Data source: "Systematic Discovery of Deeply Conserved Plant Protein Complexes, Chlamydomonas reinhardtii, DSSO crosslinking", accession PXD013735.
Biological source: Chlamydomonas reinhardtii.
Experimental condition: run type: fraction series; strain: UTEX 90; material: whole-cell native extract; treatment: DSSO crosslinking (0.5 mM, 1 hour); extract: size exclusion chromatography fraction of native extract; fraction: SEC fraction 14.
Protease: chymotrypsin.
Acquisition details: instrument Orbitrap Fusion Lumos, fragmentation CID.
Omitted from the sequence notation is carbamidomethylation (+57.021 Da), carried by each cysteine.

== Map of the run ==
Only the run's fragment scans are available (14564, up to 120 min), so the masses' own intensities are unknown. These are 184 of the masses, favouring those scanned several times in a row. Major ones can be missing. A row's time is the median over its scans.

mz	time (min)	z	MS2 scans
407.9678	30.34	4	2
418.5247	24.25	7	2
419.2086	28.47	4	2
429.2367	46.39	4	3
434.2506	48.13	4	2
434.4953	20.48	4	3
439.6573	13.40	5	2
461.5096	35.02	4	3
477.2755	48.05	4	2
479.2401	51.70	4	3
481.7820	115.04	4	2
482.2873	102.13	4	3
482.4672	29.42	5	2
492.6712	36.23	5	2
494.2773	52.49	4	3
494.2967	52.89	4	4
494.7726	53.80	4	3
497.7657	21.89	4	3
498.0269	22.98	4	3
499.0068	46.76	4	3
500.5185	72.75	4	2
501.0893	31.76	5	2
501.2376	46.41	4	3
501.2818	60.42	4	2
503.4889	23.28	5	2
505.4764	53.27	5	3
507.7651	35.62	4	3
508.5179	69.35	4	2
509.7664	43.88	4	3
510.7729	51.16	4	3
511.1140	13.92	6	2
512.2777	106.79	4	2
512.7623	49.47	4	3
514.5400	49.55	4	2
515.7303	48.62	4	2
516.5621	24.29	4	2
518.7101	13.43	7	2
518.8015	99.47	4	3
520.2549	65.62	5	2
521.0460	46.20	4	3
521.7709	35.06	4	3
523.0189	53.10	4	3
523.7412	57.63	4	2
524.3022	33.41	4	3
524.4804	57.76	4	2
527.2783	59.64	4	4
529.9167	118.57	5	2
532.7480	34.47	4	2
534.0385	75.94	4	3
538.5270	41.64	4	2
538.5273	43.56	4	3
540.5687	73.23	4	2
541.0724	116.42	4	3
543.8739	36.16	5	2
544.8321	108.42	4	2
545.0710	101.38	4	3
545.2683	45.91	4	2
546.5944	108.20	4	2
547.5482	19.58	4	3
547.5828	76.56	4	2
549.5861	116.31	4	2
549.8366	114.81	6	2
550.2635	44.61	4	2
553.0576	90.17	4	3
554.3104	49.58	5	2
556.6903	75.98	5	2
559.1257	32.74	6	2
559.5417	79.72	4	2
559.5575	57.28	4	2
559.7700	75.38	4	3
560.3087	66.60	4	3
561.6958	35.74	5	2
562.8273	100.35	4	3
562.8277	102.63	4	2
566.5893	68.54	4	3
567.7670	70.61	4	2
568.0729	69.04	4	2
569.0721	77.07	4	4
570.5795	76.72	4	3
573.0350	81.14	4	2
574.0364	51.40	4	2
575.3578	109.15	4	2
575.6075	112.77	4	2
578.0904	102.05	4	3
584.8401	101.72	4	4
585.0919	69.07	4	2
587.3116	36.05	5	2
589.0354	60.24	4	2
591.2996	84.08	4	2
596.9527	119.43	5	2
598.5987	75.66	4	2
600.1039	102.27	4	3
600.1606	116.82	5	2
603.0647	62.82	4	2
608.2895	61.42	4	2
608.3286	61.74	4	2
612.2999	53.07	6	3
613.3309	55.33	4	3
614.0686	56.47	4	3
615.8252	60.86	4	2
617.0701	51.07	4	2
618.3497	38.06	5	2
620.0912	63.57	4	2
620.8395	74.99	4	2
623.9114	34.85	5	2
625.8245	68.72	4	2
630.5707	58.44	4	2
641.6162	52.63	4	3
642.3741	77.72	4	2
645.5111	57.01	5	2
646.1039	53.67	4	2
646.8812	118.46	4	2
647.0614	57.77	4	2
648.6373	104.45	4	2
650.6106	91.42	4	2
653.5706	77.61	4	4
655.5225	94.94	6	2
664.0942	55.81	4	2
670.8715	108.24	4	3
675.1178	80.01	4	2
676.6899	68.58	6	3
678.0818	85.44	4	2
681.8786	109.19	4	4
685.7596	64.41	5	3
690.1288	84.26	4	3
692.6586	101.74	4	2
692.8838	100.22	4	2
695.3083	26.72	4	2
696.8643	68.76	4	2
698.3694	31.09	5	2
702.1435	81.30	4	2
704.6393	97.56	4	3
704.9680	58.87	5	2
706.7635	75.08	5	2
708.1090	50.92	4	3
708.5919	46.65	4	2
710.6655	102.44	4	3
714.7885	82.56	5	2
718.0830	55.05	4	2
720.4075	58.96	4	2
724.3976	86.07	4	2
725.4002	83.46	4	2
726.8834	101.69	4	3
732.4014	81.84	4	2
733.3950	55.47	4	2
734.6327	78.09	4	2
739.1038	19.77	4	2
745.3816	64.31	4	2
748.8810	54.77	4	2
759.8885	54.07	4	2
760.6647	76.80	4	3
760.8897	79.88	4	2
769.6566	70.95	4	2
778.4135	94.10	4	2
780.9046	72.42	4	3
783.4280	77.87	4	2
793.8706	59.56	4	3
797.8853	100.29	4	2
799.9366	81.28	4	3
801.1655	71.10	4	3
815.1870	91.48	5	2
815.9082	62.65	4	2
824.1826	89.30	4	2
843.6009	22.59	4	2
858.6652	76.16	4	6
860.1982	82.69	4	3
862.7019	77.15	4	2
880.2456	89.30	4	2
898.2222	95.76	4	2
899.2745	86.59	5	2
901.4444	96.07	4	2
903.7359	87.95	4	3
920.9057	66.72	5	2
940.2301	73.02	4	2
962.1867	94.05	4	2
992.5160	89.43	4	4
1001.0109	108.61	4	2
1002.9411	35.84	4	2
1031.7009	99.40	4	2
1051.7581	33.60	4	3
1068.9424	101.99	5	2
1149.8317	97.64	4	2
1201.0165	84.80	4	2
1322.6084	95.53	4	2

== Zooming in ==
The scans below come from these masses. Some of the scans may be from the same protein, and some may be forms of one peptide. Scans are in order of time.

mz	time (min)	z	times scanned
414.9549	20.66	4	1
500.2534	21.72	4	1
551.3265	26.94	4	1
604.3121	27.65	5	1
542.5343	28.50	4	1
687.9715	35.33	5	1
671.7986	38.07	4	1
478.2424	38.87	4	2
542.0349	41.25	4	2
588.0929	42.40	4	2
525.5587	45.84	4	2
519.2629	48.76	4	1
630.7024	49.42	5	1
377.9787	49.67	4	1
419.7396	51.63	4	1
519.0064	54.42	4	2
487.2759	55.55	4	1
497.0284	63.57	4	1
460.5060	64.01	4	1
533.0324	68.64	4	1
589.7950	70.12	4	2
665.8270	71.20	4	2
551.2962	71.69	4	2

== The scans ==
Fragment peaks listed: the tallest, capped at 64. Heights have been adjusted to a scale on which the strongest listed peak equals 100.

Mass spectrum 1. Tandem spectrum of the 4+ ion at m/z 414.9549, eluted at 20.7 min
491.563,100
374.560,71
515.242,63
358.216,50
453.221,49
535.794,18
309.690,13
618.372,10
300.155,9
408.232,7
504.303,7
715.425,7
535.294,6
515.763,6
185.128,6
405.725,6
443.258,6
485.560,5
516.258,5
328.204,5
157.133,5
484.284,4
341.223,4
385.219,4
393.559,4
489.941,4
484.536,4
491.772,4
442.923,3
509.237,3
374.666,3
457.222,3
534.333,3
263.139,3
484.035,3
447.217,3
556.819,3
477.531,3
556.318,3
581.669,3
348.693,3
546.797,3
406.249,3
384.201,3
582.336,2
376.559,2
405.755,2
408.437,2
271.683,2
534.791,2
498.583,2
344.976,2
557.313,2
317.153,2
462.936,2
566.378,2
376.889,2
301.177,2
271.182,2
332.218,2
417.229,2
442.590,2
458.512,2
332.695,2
Assignments: 157.13 (a2), 185.13 (b2), 300.16 (b3), 317.15 (y5(2+)), 374.67 (y6(2+)), 385.22 (int(DIR)), 453.22 (y11(3+)), 491.56 (y12(3+)), 515.24 (y13(3+))
Peptide: LADIRPNEDHGKEY
P(correct): 80%
Runners-up: n/a
Protein: Dynein, 70 kDa intermediate chain, flagellar outer arm (ODA6, P27766), if the peptide is right

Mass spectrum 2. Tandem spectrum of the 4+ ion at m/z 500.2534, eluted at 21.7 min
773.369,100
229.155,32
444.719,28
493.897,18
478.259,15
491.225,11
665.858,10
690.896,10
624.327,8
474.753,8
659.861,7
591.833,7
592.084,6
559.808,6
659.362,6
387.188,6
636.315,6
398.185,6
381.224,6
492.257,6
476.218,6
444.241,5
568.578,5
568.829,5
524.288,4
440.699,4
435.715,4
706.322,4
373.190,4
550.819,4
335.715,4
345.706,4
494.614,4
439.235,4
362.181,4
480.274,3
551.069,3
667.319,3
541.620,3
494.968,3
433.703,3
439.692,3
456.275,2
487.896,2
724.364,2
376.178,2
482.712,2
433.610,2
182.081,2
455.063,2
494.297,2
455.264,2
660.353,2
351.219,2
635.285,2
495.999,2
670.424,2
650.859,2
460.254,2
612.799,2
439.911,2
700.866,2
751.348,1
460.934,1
Assignments: 376.18 (b7(2+)), 439.24 (y8(2+)), 440.70 (b8(2+)), 474.75 (y9(2+)), 476.22 (b9(2+)), 496.00 (prec-NH3(4+)), 524.29 (y10(2+)), 559.81 (y11(2+)), 624.33 (y12(2+)), 751.35 (b7)
Peptide: RGHEDGVEAVAASPSGRRF
P(correct): 90%
Runners-up: n/a
Protein: Ribosome biogenesis protein WDR12 homolog (CHLREDRAFT_128420, A8IR43)

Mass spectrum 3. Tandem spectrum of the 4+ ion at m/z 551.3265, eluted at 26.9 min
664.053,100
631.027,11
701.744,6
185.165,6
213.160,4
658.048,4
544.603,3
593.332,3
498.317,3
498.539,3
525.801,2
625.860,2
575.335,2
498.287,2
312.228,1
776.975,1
Assignments: 185.17 (a2), 213.16 (b2), 312.23 (b3), 498.29 (y19(4+)), 498.54 (y19(4+) 13C), 525.80 (y10(2+)), 575.34 (y11(2+)), 593.33 (y17(3+)), 625.86 (y12(2+)), 631.03 (y18(3+)), 664.05 (y19(3+)), 701.74 (y20(3+)), 776.98 (b15(2+))
Peptide: VIVINADKVTVSGKKPAAKTY
P(correct): 90%
Runners-up: n/a
Protein: Uncharacterized protein (CHLRE_06g264350v5, A8HWZ6)

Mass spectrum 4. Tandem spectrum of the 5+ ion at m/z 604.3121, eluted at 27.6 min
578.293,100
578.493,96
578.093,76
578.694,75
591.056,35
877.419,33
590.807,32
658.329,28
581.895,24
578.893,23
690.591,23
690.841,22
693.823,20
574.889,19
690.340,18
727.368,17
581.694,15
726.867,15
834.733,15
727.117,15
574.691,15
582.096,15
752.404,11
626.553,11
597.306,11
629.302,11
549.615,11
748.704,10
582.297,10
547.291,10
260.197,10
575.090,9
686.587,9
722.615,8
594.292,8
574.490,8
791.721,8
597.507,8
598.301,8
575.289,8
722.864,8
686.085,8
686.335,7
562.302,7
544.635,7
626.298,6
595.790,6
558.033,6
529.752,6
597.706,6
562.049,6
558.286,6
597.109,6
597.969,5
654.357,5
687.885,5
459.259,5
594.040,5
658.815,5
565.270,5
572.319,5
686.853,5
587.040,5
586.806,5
Assignments: 260.20 (y2), 529.75 (b9(2+)), 544.64 (y13(3+)), 565.27 (b10(2+)), 629.30 (b11(2+)), 658.33 (b6), 687.89 (y11(2+)), 693.82 (b12(2+)), 748.70 (b19(3+)), 752.40 (y12(2+)), 791.72 (b20(3+)), 834.73 (b21(3+)), 877.42 (b22(3+))
Peptide: RFAPGEDREAQEKETRLTEEEQKKL
P(correct): 99%
Runners-up: n/a
Protein: Elongation factor 3 (CHLRE_04g222700v5, A8ISZ1)

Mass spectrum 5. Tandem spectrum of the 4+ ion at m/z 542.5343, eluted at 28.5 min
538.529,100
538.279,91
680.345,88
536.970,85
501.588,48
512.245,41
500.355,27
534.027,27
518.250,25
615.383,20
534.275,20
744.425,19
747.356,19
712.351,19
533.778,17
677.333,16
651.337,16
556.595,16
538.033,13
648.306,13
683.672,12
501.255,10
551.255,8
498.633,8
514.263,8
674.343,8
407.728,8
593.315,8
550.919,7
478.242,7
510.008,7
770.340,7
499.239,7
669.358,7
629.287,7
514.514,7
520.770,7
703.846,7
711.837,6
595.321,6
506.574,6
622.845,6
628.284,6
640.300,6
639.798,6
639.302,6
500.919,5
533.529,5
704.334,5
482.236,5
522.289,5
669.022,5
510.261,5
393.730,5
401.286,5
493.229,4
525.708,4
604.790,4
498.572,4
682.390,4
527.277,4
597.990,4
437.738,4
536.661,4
Assignments: 401.29 (y3), 500.36 (y4), 518.25 (b13(3+)), 522.29 (y9-NH3(2+)), 538.03 (prec-H2O(4+)), 538.28 (prec-NH3(4+)), 538.53 (prec-NH3(4+) 13C), 556.60 (b14(3+)), 597.99 (y15(3+)), 604.79 (b10(2+)), 615.38 (y5), 622.85 (y11(2+)), 639.30 (b11-H2O(2+)), 639.80 (b11-NH3(2+)), 640.30 (b11-NH3(2+) 13C), 648.31 (b11(2+)), 651.34 (y16(3+)), 680.35 (y17(3+)), 703.85 (b12-NH3(2+)), 712.35 (b12(2+)), 744.43 (y6)
Peptide: KSCVERYPSTSKEDVRLL
P(correct): 99%
Runners-up: n/a
Protein: SET domain-containing protein (CHLRE_09g393728v5, A0A2K3DEE8)

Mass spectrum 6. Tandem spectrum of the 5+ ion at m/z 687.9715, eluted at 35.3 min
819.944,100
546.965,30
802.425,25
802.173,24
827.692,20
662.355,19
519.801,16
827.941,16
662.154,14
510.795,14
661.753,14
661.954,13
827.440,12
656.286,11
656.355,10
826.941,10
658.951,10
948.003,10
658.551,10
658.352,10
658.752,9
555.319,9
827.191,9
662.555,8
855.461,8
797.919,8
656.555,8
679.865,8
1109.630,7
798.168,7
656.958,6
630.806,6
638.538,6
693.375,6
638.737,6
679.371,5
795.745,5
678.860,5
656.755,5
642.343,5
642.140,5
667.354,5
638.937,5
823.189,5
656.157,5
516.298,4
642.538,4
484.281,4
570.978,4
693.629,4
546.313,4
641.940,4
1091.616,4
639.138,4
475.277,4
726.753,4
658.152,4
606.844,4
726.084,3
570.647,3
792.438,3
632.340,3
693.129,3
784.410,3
Assignments: 630.81 (b11(2+)), 662.36 (y31(5+)), 662.56 (y31(5+) 13C), 667.35 (b6), 726.08 (y21(3+)), 795.75 (b21(3+))
Peptide: KGTKHDHEAQQPQDITKEISIKPKNGPGAAVL
P(correct): 60%
Runners-up: n/a
Protein: Uncharacterized protein (CHLRE_06g264350v5, A8HWZ6), if the peptide is right

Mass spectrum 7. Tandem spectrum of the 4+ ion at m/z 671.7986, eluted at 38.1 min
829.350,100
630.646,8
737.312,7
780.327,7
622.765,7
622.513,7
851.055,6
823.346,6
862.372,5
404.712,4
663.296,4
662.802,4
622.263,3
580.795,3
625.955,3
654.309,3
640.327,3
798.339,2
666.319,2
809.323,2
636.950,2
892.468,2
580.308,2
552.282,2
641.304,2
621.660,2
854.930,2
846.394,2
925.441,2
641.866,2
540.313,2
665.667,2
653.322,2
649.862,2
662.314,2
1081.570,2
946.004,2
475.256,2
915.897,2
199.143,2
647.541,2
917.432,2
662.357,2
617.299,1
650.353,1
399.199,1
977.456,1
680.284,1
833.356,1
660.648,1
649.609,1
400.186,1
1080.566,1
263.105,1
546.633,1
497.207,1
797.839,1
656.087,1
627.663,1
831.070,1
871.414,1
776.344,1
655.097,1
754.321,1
Assignments: 199.14 (b2), 475.26 (b4), 497.21 (y8(2+)), 622.26 (y22(4+)), 622.51 (y22(4+) 13C), 622.77 (y22(4+) 13C2), 625.96 (b18(3+)), 636.95 (y17(3+)), 680.28 (y5), 737.31 (y20(3+)), 754.32 (y13(2+)), 776.34 (b7), 780.33 (y21(3+)), 797.84 (y14(2+)), 798.34 (y14(2+) 13C), 809.32 (y6), 829.35 (y22(3+)), 833.36 (y15(2+)), 846.39 (b16(2+)), 862.37 (y23(3+))
Peptide: VVFEGEDDKASGRPGM(+15.99)PSEDM(+15.99)GRW
P(correct): 90%
Runners-up: n/a
Protein: valine--tRNA ligase (CHLRE_12g537100v5, A0A2K3D577)

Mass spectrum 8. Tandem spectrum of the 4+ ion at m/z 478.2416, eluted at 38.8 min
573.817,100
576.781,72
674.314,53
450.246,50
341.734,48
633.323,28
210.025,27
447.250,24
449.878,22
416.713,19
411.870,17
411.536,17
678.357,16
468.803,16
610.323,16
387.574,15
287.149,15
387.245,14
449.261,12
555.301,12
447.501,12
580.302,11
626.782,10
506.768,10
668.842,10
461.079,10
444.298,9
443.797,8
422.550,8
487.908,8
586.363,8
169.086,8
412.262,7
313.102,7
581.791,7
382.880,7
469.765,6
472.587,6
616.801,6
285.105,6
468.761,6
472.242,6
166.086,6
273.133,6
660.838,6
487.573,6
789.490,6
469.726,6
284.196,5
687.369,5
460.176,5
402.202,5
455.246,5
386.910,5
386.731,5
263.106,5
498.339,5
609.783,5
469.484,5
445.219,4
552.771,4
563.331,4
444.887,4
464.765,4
Assignments: 166.09 (y1), 411.54 (b10(3+)), 411.87 (b10(3+) 13C), 449.88 (b11(3+)), 450.25 (y3), 487.57 (b12(3+)), 487.91 (b12(3+) 13C), 552.77 (b9(2+)), 563.33 (y4), 616.80 (b10(2+)), 674.31 (b11(2+)), 678.36 (y5)
Peptide: VTKDDERM(+15.99)LQDIQRF
P(correct): 90%
Runners-up: n/a
Protein: RNA helicase (CHLRE_06g298650v5, A0A2K3DQS2)

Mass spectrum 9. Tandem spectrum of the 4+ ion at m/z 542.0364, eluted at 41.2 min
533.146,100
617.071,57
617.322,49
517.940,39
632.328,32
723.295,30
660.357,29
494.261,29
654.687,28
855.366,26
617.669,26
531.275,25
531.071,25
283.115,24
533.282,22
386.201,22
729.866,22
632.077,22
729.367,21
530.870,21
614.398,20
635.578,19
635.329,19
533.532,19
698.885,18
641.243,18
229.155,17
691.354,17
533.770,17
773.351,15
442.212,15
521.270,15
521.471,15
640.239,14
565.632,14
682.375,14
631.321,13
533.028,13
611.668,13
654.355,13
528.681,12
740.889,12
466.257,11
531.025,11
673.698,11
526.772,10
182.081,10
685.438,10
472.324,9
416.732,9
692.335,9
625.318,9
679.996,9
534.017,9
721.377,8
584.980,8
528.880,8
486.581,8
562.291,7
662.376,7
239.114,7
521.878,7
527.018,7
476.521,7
Assignments: 182.08 (y1), 466.26 (b13(3+)), 533.28 (b10-NH3(2+)), 617.67 (y17(3+)), 625.32 (y5), 660.36 (y18(3+)), 698.89 (b13(2+))
Peptide: DAQVVEGKVRNVTGSDIKSY
P(correct): 90%
Runners-up: n/a
Protein: Rhodanese domain-containing protein (CHLRE_13g602650v5, A0A2K3D1A1)

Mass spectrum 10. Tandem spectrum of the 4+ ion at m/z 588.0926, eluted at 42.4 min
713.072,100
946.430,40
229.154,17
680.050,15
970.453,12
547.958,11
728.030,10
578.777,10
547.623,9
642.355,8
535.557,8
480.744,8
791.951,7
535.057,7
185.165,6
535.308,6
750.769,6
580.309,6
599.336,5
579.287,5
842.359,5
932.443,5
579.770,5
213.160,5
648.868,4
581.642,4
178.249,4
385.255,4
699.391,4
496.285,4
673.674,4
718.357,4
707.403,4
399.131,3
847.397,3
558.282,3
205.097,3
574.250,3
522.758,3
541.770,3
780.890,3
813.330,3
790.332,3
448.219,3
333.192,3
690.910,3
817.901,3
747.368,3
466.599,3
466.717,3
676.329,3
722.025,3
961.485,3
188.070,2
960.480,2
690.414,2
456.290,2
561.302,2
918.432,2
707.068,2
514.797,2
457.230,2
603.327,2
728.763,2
Against scan 3, this peptide measures about 147.06 Da heavier. Recurring here: scan 3's b2. Shifted by that mass, divided by the ion's charge: that scan's y10(2+) to 599.34 (y11(2+) here), y12(2+) to 699.39 (y13(2+) here), y17(3+) to 642.36 (y18(3+) here), y18(3+) to 680.05 (y19(3+) here), y19(3+) to 713.07 (y20(3+) here).
Assignments: 185.17 (a2), 213.16 (b2), 466.60 (y13(3+)), 535.06 (y20(4+)), 535.31 (y20(4+) 13C), 535.56 (y20(4+) 13C2), 599.34 (y11(2+)), 642.36 (y18(3+)), 680.05 (y19(3+)), 699.39 (y13(2+)), 707.40 (b7-H2O), 713.07 (y20(3+)), 728.76 (b21(3+)), 750.77 (y21(3+))
Peptide: VIVINADKVTVSGKKPAAKTYF
P(correct): 90%
Runners-up: n/a
Protein: Uncharacterized protein (CHLRE_06g264350v5, A8HWZ6)

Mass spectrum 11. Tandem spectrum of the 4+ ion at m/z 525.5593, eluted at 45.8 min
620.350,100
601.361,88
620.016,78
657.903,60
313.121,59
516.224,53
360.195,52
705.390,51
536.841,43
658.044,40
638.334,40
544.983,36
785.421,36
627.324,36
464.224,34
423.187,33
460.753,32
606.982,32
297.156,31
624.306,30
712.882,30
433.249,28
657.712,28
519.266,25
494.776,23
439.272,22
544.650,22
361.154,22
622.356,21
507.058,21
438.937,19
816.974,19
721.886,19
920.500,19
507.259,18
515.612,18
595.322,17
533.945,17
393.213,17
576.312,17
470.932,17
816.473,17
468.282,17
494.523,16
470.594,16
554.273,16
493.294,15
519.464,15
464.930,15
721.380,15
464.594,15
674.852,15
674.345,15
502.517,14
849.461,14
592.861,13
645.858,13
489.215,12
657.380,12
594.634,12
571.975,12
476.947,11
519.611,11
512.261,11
Assignments: 393.21 (b7(2+)), 438.94 (y12(3+)), 439.27 (y12(3+) 13C), 468.28 (b4), 493.29 (y13(3+)), 536.84 (y10(2+)), 544.65 (y15(3+)), 544.98 (y15(3+) 13C), 601.36 (y11(2+)), 620.02 (y17(3+)), 620.35 (y17(3+) 13C), 622.36 (b6), 657.71 (y18(3+)), 657.90 (y12(2+)), 658.04 (y18(3+) 13C), 785.42 (b7), 816.47 (y15(2+)), 816.97 (y15(2+) 13C)
Peptide: KLPEPGYLEGVKTKDKAIL
P(correct): 90%
Runners-up: n/a
Protein: Elongation factor 3 (CHLRE_04g222700v5, A8ISZ1)

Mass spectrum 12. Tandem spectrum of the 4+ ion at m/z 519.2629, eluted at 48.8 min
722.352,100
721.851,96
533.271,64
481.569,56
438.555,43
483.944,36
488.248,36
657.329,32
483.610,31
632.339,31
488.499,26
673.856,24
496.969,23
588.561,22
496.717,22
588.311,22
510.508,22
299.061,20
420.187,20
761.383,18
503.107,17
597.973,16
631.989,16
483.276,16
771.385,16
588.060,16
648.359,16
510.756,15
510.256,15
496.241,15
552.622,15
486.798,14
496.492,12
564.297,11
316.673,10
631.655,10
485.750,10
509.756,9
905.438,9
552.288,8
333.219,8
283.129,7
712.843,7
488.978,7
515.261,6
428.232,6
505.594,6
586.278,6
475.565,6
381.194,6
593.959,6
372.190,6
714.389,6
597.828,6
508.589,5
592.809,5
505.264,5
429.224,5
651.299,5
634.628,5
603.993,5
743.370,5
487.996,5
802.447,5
Assignments: 283.13 (y2), 316.67 (y5(2+)), 372.19 (y6-H2O(2+)), 381.19 (y6(2+)), 420.19 (y3), 438.56 (b12(3+)), 481.57 (b13(3+)), 515.26 (y4-H2O), 533.27 (y4), 552.29 (b15(3+)), 552.62 (b15(3+) 13C), 564.30 (b10(2+)), 592.81 (b11(2+)), 597.97 (b16(3+)), 631.66 (b17(3+)), 631.99 (b17(3+) 13C), 632.34 (y5), 657.33 (b12(2+)), 712.84 (b13-H2O(2+)), 721.85 (b13(2+)), 722.35 (b13(2+) 13C), 761.38 (y6), 771.39 (b14(2+))
Peptide: VM(+15.99)RADKPIAEGEEVLHTY
P(correct): 98%
Runners-up: n/a
Protein: SET domain-containing protein (CHLRE_09g393728v5, A0A2K3DEE8)

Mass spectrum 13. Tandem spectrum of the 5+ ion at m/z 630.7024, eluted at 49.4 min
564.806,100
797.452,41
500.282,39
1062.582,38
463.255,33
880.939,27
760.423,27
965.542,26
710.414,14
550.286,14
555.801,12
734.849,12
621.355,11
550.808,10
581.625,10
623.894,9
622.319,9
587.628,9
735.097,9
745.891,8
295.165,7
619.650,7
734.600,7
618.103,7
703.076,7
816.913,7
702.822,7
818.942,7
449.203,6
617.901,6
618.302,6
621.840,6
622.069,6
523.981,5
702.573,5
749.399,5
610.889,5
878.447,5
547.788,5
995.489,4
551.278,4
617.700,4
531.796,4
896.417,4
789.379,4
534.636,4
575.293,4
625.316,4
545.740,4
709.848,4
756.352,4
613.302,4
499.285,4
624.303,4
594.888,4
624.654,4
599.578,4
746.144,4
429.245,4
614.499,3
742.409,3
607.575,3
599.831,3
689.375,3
Assignments: 551.28 (y9-H2O(2+)), 617.70 (prec-CH4SO(5+)), 617.90 (prec-CH4SO(5+) 13C), 618.10 (prec-CH4SO(5+) 13C2), 618.30 (prec-CH4SO(5+) 13C3), 689.38 (y5)
Peptide: VNKAM(+15.99)SHVEGGWPKDVDYTEAEHTIRY selected as M+1
P(correct): 40%
Runners-up: n/a
Protein: Dynein, 70 kDa intermediate chain, flagellar outer arm (ODA6, P27766), if the peptide is right

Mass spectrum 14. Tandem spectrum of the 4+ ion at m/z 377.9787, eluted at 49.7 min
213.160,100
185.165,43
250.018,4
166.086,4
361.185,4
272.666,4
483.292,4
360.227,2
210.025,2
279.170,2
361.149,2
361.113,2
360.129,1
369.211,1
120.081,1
Assignments: 120.08 (F immonium), 166.09 (y1), 272.67 (y4(2+)), 360.23 (b9(3+)), 483.29 (b8(2+))
Peptide: RKLPLLEDIHKF
P(correct): 90%
Runners-up: n/a
Protein: SAM-dependent MTase RsmB/NOP-type domain-containing protein (CHLRE_03g179860v5, A0A2K3DXQ0)

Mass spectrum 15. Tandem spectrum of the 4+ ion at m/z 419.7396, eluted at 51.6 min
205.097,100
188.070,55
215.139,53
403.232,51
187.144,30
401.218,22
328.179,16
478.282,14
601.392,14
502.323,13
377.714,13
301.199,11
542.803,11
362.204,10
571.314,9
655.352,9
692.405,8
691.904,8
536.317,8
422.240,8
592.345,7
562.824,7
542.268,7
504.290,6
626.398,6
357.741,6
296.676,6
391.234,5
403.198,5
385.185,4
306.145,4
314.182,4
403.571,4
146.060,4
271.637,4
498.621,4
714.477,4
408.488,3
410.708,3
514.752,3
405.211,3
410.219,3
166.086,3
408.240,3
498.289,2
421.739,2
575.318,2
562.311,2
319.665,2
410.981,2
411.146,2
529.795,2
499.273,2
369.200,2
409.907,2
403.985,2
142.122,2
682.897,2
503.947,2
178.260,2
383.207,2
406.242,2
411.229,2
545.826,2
Assignments: 166.09 (y1), 296.68 (y5(2+)), 362.20 (b9(3+)), 405.21 (y3-NH3), 421.74 (b7(2+)), 422.24 (y3), 478.28 (b8(2+)), 504.29 (b13(3+)), 542.80 (b9(2+)), 562.31 (b10-H2O(2+)), 571.31 (b10(2+)), 575.32 (y5-NH3), 592.35 (y5), 682.90 (b12-H2O(2+)), 691.90 (b12(2+)), 692.41 (b12(2+) 13C)
Peptide: VKRDELTLEGIKQF
P(correct): 99%
Runners-up: n/a
Protein: RNA helicase (CHLRE_06g298650v5, A0A2K3DQS2)

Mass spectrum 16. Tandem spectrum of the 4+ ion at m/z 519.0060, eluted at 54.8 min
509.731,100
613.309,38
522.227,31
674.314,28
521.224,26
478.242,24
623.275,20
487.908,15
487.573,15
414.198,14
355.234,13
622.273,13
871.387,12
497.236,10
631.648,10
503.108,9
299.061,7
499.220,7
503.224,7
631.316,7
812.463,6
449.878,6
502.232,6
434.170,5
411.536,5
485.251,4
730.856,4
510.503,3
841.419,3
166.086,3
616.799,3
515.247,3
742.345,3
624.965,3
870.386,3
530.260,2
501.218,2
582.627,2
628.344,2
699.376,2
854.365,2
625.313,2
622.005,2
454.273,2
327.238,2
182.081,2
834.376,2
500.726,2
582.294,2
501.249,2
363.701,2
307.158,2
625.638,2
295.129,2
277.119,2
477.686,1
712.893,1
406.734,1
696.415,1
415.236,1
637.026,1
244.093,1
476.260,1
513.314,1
Compared with scan 8, this peptide measures about 163.06 Da heavier. Recurring here: scan 8's b10(2+), b10(3+), b11(2+), b11(3+) and b12(3+). Shifted by that mass: scan 8's y3 to 613.31 (y4 here), y5 to 841.42 (y6 here).
Assignments: 182.08 (y1), 307.16 (y4(2+)), 363.70 (y5(2+)), 411.54 (b10(3+)), 414.20 (b7-NH3(2+)), 449.88 (b11(3+)), 485.25 (y3), 487.57 (b12(3+)), 487.91 (b12(3+) 13C), 530.26 (b13(3+)), 582.29 (b14(3+)), 582.63 (b14(3+) 13C), 613.31 (y4), 616.80 (b10(2+)), 624.97 (y14(3+)), 631.32 (b15(3+)), 631.65 (b15(3+) 13C), 674.31 (b11(2+)), 730.86 (b12(2+)), 841.42 (y6)
Peptide: VTKDDERM(+15.99)LQDIQRFY
P(correct): 90%
Runners-up: n/a
Protein: RNA helicase (CHLRE_06g298650v5, A0A2K3DQS2)

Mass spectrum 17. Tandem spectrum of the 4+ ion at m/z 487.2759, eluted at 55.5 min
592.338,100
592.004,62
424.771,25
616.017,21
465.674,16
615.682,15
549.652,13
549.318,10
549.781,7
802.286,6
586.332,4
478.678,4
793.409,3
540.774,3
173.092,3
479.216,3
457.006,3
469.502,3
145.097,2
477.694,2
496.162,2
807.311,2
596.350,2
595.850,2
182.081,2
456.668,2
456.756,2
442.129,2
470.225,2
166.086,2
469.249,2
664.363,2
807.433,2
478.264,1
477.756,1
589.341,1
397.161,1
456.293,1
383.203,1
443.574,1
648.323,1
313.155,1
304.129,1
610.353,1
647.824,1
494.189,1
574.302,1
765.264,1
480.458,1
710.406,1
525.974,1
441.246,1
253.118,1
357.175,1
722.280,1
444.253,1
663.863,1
Assignments: 145.10 (a2), 173.09 (b2), 182.08 (y1), 253.12 (y2), 313.16 (b6-H2O(2+)), 424.77 (y7(2+)), 444.25 (y15(4+)), 540.77 (b10-H2O(2+)), 549.32 (y14(3+)), 549.65 (y14(3+) 13C), 549.78 (b10(2+)), 592.00 (y15(3+)), 592.34 (y15(3+) 13C), 595.85 (y10(2+)), 596.35 (y10(2+) 13C), 615.68 (y16(3+)), 616.02 (y16(3+) 13C)
Peptide: TAQARDINLDIKRVVAY
P(correct): 90%
Runners-up: n/a
Protein: valine--tRNA ligase (CHLRE_12g537100v5, A0A2K3D577)

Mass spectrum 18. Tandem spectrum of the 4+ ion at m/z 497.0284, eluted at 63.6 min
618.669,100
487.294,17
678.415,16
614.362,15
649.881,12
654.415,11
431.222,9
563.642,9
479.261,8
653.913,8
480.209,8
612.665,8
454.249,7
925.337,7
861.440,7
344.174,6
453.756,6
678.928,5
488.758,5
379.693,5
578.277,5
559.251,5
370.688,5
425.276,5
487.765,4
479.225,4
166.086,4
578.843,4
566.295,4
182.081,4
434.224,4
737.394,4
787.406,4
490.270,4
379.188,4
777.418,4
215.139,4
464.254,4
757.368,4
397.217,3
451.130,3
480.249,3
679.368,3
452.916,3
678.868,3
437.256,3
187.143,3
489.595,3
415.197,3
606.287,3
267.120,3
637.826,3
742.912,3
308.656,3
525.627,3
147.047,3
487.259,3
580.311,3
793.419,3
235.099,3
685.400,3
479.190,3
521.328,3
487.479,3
Assignments: 308.66 (b6(2+)), 344.17 (b7(2+)), 370.69 (b8-H2O(2+)), 379.69 (b8(2+)), 521.33 (y9(2+)), 578.84 (y10(2+)), 614.36 (y11(2+)), 618.67 (b18(3+)), 649.88 (y12(2+)), 685.40 (y13(2+)), 742.91 (y14(2+))
Peptide: TRTAADAAADIRRLQGSVL
P(correct): 90%
Runners-up: n/a
Protein: Mce/MlaD domain-containing protein (CHLRE_16g694400v5, A0A2K3CSB1)

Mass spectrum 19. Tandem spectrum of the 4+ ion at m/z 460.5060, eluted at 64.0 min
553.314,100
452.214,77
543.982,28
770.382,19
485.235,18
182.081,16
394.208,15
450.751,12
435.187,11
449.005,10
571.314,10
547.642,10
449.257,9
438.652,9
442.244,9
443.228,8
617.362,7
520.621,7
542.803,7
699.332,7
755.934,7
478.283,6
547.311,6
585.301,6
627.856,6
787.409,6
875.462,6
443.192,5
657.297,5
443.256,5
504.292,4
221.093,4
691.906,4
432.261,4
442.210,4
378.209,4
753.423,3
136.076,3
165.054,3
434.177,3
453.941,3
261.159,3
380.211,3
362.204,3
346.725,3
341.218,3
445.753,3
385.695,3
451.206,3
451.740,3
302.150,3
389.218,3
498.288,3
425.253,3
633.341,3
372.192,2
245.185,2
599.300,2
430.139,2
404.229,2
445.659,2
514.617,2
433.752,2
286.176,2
Compared with scan 15, this peptide measures about 163.07 Da heavier. The peaks in common include scan 15's b8(2+), b9(2+), b9(3+), b10(2+), b12(2+) and b13(3+). Moved by the same mass, divided by the ion's charge: that scan's y3 to 585.30 (y4 here), y5(2+) to 378.21 (y6(2+) here).
Assignments: 136.08 (Y immonium), 182.08 (y1), 362.20 (b9(3+)), 378.21 (y6(2+)), 404.23 (int(KQF)), 478.28 (b8(2+)), 504.29 (b13(3+)), 542.80 (b9(2+)), 553.31 (b14(3+)), 571.31 (b10(2+)), 585.30 (y4), 627.86 (b11(2+)), 691.91 (b12(2+)), 755.93 (b13(2+))
Peptide: VKRDELTLEGIKQFY
P(correct): 99%
Runners-up: n/a
Protein: RNA helicase (CHLRE_06g298650v5, A0A2K3DQS2)

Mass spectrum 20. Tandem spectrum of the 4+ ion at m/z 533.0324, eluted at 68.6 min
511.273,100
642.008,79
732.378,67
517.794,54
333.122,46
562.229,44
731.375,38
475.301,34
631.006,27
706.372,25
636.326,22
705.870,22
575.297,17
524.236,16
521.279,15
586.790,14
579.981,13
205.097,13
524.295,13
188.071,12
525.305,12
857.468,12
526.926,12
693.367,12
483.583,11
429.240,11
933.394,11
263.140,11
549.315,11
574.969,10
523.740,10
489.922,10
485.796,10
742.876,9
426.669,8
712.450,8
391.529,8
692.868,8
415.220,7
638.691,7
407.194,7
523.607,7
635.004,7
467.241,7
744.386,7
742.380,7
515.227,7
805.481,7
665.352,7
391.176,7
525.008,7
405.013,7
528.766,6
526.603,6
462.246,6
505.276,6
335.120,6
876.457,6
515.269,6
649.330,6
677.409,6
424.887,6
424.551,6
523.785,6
Assignments: 205.10 (y1), 391.18 (y2), 391.53 (b10(3+)), 424.55 (b11(3+)), 424.89 (b11(3+) 13C), 429.24 (y6(2+)), 462.25 (b12(3+)), 579.98 (b15(3+)), 586.79 (b10(2+)), 636.33 (b11(2+)), 642.01 (b16(3+)), 692.87 (b12(2+)), 693.37 (b12(2+) 13C), 744.39 (y5), 857.47 (y6)
Peptide: CSRSKDVIEPVLKPQWW selected as M+1
P(correct): 85%
Runners-up: n/a
Protein: valine--tRNA ligase (CHLRE_12g537100v5, A0A2K3D577)

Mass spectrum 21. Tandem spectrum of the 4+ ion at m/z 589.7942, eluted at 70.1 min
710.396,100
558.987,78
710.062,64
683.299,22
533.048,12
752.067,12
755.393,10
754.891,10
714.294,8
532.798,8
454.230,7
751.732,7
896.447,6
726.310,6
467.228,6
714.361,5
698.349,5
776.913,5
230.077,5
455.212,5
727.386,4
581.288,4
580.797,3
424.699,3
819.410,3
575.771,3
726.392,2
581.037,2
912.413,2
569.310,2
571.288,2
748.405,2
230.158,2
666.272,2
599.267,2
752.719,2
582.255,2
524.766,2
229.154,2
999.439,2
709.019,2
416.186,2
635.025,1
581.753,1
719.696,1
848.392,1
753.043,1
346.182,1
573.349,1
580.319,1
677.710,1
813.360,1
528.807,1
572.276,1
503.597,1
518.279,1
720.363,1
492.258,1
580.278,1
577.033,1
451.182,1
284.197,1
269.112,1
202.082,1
Assignments: 416.19 (b7-NH3(2+)), 424.70 (b7(2+)), 503.60 (y12(3+)), 569.31 (y9(2+)), 572.28 (b5), 698.35 (y11(2+)), 714.36 (y17(3+)), 754.89 (y12(2+)), 755.39 (y12(2+) 13C), 819.41 (y13(2+)), 848.39 (b7)
Peptide: TNNKNFEIEEWRDKVIGTY
P(correct): 90%
Runners-up: n/a
Protein: Elongation factor 3 (CHLRE_04g222700v5, A8ISZ1)

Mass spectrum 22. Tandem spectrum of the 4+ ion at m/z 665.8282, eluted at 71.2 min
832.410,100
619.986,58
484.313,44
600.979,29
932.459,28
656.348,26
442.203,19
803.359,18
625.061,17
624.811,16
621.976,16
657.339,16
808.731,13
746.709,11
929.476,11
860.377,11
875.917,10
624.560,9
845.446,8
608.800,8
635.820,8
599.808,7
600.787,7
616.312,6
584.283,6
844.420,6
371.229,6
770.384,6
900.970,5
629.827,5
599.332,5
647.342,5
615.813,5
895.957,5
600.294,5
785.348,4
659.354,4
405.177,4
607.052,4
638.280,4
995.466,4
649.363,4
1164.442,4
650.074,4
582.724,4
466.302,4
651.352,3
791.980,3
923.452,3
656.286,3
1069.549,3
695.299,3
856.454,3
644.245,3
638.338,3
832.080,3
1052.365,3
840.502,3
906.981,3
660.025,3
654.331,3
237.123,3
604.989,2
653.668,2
Assignments: 237.12 (y2), 405.18 (y4-H2O), 600.98 (b16(3+)), 619.99 (b17(3+)), 746.71 (b21(3+)), 770.38 (b22(3+)), 785.35 (y8-H2O), 803.36 (y8), 808.73 (b23(3+)), 832.41 (b24(3+)), 844.42 (b15(2+)), 845.45 (b7), 860.38 (y9), 900.97 (b16(2+)), 929.48 (b17(2+)), 1069.55 (b9-H2O)
Peptide: SKEEKKDLEGTALEELGPDPAADAF
P(correct): 90%
Runners-up: n/a
Protein: SET domain-containing protein (CHLRE_09g393728v5, A0A2K3DEE8)

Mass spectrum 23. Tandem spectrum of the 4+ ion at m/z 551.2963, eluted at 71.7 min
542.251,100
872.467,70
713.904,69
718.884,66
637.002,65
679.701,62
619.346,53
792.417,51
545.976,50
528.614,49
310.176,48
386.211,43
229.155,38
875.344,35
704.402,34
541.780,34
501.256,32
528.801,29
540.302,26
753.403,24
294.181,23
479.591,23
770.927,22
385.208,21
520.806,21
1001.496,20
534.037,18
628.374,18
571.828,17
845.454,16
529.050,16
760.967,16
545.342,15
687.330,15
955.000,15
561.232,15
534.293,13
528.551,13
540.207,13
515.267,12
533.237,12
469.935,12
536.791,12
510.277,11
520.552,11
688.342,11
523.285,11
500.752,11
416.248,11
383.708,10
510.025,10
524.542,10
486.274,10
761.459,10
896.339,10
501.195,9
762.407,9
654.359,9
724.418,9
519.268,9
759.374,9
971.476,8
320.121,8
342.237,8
Assignments: 294.18 (y2), 310.18 (y5(2+)), 383.71 (y6(2+)), 385.21 (int(ALAE)), 479.59 (b13(3+)), 528.61 (b14(3+)), 619.35 (y5), 637.00 (b17(3+)), 654.36 (b12(2+)), 679.70 (b18(3+)), 718.88 (b13(2+)), 724.42 (b6), 792.42 (b14(2+)), 955.00 (b17(2+))
Peptide: NRSLPRAQALAEEFPEVKF
P(correct): 90%
Runners-up: n/a
Protein: Glutamyl-tRNA reductase (HemA, Q9FPR7)

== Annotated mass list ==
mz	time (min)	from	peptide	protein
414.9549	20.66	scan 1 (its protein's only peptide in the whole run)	LADIRPNEDHGKEY (uncertain)	ODA6, if the peptide is right (rests on one peptide)
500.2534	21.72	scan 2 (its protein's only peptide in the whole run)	RGHEDGVEAVAASPSGRRF	CHLREDRAFT_128420 (rests on one peptide)
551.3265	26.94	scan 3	VIVINADKVTVSGKKPAAKTY	Uncharacterized protein (A8HWZ6)
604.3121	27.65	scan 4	RFAPGEDREAQEKETRLTEEEQKKL	Elongation factor 3 (A8ISZ1)
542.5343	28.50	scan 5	KSCVERYPSTSKEDVRLL	SET domain-containing protein (A0A2K3DEE8)
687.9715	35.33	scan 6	KGTKHDHEAQQPQDITKEISIKPKNGPGAAVL (uncertain)	Uncharacterized protein (A8HWZ6), if the peptide is right
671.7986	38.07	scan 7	VVFEGEDDKASGRPGM(+15.99)PSEDM(+15.99)GRW	valine--tRNA ligase (A0A2K3D577)
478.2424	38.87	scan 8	VTKDDERM(+15.99)LQDIQRF	RNA helicase (A0A2K3DQS2)
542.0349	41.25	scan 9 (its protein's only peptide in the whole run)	DAQVVEGKVRNVTGSDIKSY	Rhodanese domain-containing protein (A0A2K3D1A1) (rests on one peptide)
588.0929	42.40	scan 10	VIVINADKVTVSGKKPAAKTYF	Uncharacterized protein (A8HWZ6)
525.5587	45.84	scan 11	KLPEPGYLEGVKTKDKAIL	Elongation factor 3 (A8ISZ1)
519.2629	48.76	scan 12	VM(+15.99)RADKPIAEGEEVLHTY	SET domain-containing protein (A0A2K3DEE8)
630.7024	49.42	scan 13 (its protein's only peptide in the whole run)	VNKAM(+15.99)SHVEGGWPKDVDYTEAEHTIRY selected as M+1 (only a guess)	ODA6, if the peptide is right (rests on one peptide)
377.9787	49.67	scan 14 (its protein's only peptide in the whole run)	RKLPLLEDIHKF	SAM-dependent MTase RsmB/NOP-type domain-containing protein (A0A2K3DXQ0) (rests on one peptide)
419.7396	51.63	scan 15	VKRDELTLEGIKQF	RNA helicase (A0A2K3DQS2)
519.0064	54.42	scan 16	VTKDDERM(+15.99)LQDIQRFY	RNA helicase (A0A2K3DQS2)
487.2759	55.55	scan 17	TAQARDINLDIKRVVAY	valine--tRNA ligase (A0A2K3D577)
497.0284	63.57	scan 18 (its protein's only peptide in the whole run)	TRTAADAAADIRRLQGSVL	Mce/MlaD domain-containing protein (A0A2K3CSB1) (rests on one peptide)
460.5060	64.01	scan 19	VKRDELTLEGIKQFY	RNA helicase (A0A2K3DQS2)
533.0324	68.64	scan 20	CSRSKDVIEPVLKPQWW selected as M+1	valine--tRNA ligase (A0A2K3D577)
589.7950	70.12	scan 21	TNNKNFEIEEWRDKVIGTY	Elongation factor 3 (A8ISZ1)
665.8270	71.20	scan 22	SKEEKKDLEGTALEELGPDPAADAF	SET domain-containing protein (A0A2K3DEE8)
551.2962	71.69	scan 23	NRSLPRAQALAEEFPEVKF	HemA

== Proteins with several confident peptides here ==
- Scans 3 and 10: 2 peptides of Uncharacterized protein (CHLRE_06g264350v5, A8HWZ6). These scans cover residues 115-136 of its 225 residues. Scan 6 may belong here too.
- Scans 4, 11 and 21: 3 peptides of Elongation factor 3 (CHLRE_04g222700v5, A8ISZ1). These scans cover residues 386-404, 670-688 and 780-804 of its 1053 residues.
- Scans 5, 12 and 22: 3 peptides of SET domain-containing protein (CHLRE_09g393728v5, A0A2K3DEE8). These scans cover residues 124-148, 272-289 and 542-559 of its 710 residues.
- Scans 7, 17 and 20: 3 peptides of valine--tRNA ligase (CHLRE_12g537100v5, A0A2K3D577). These scans cover residues 684-700, 757-780 and 956-972 of its 1299 residues.
- Scans 8, 15, 16 and 19: 4 peptides of RNA helicase (CHLRE_06g298650v5, A0A2K3DQS2). These scans cover residues 294-308 and 434-449 of its 464 residues.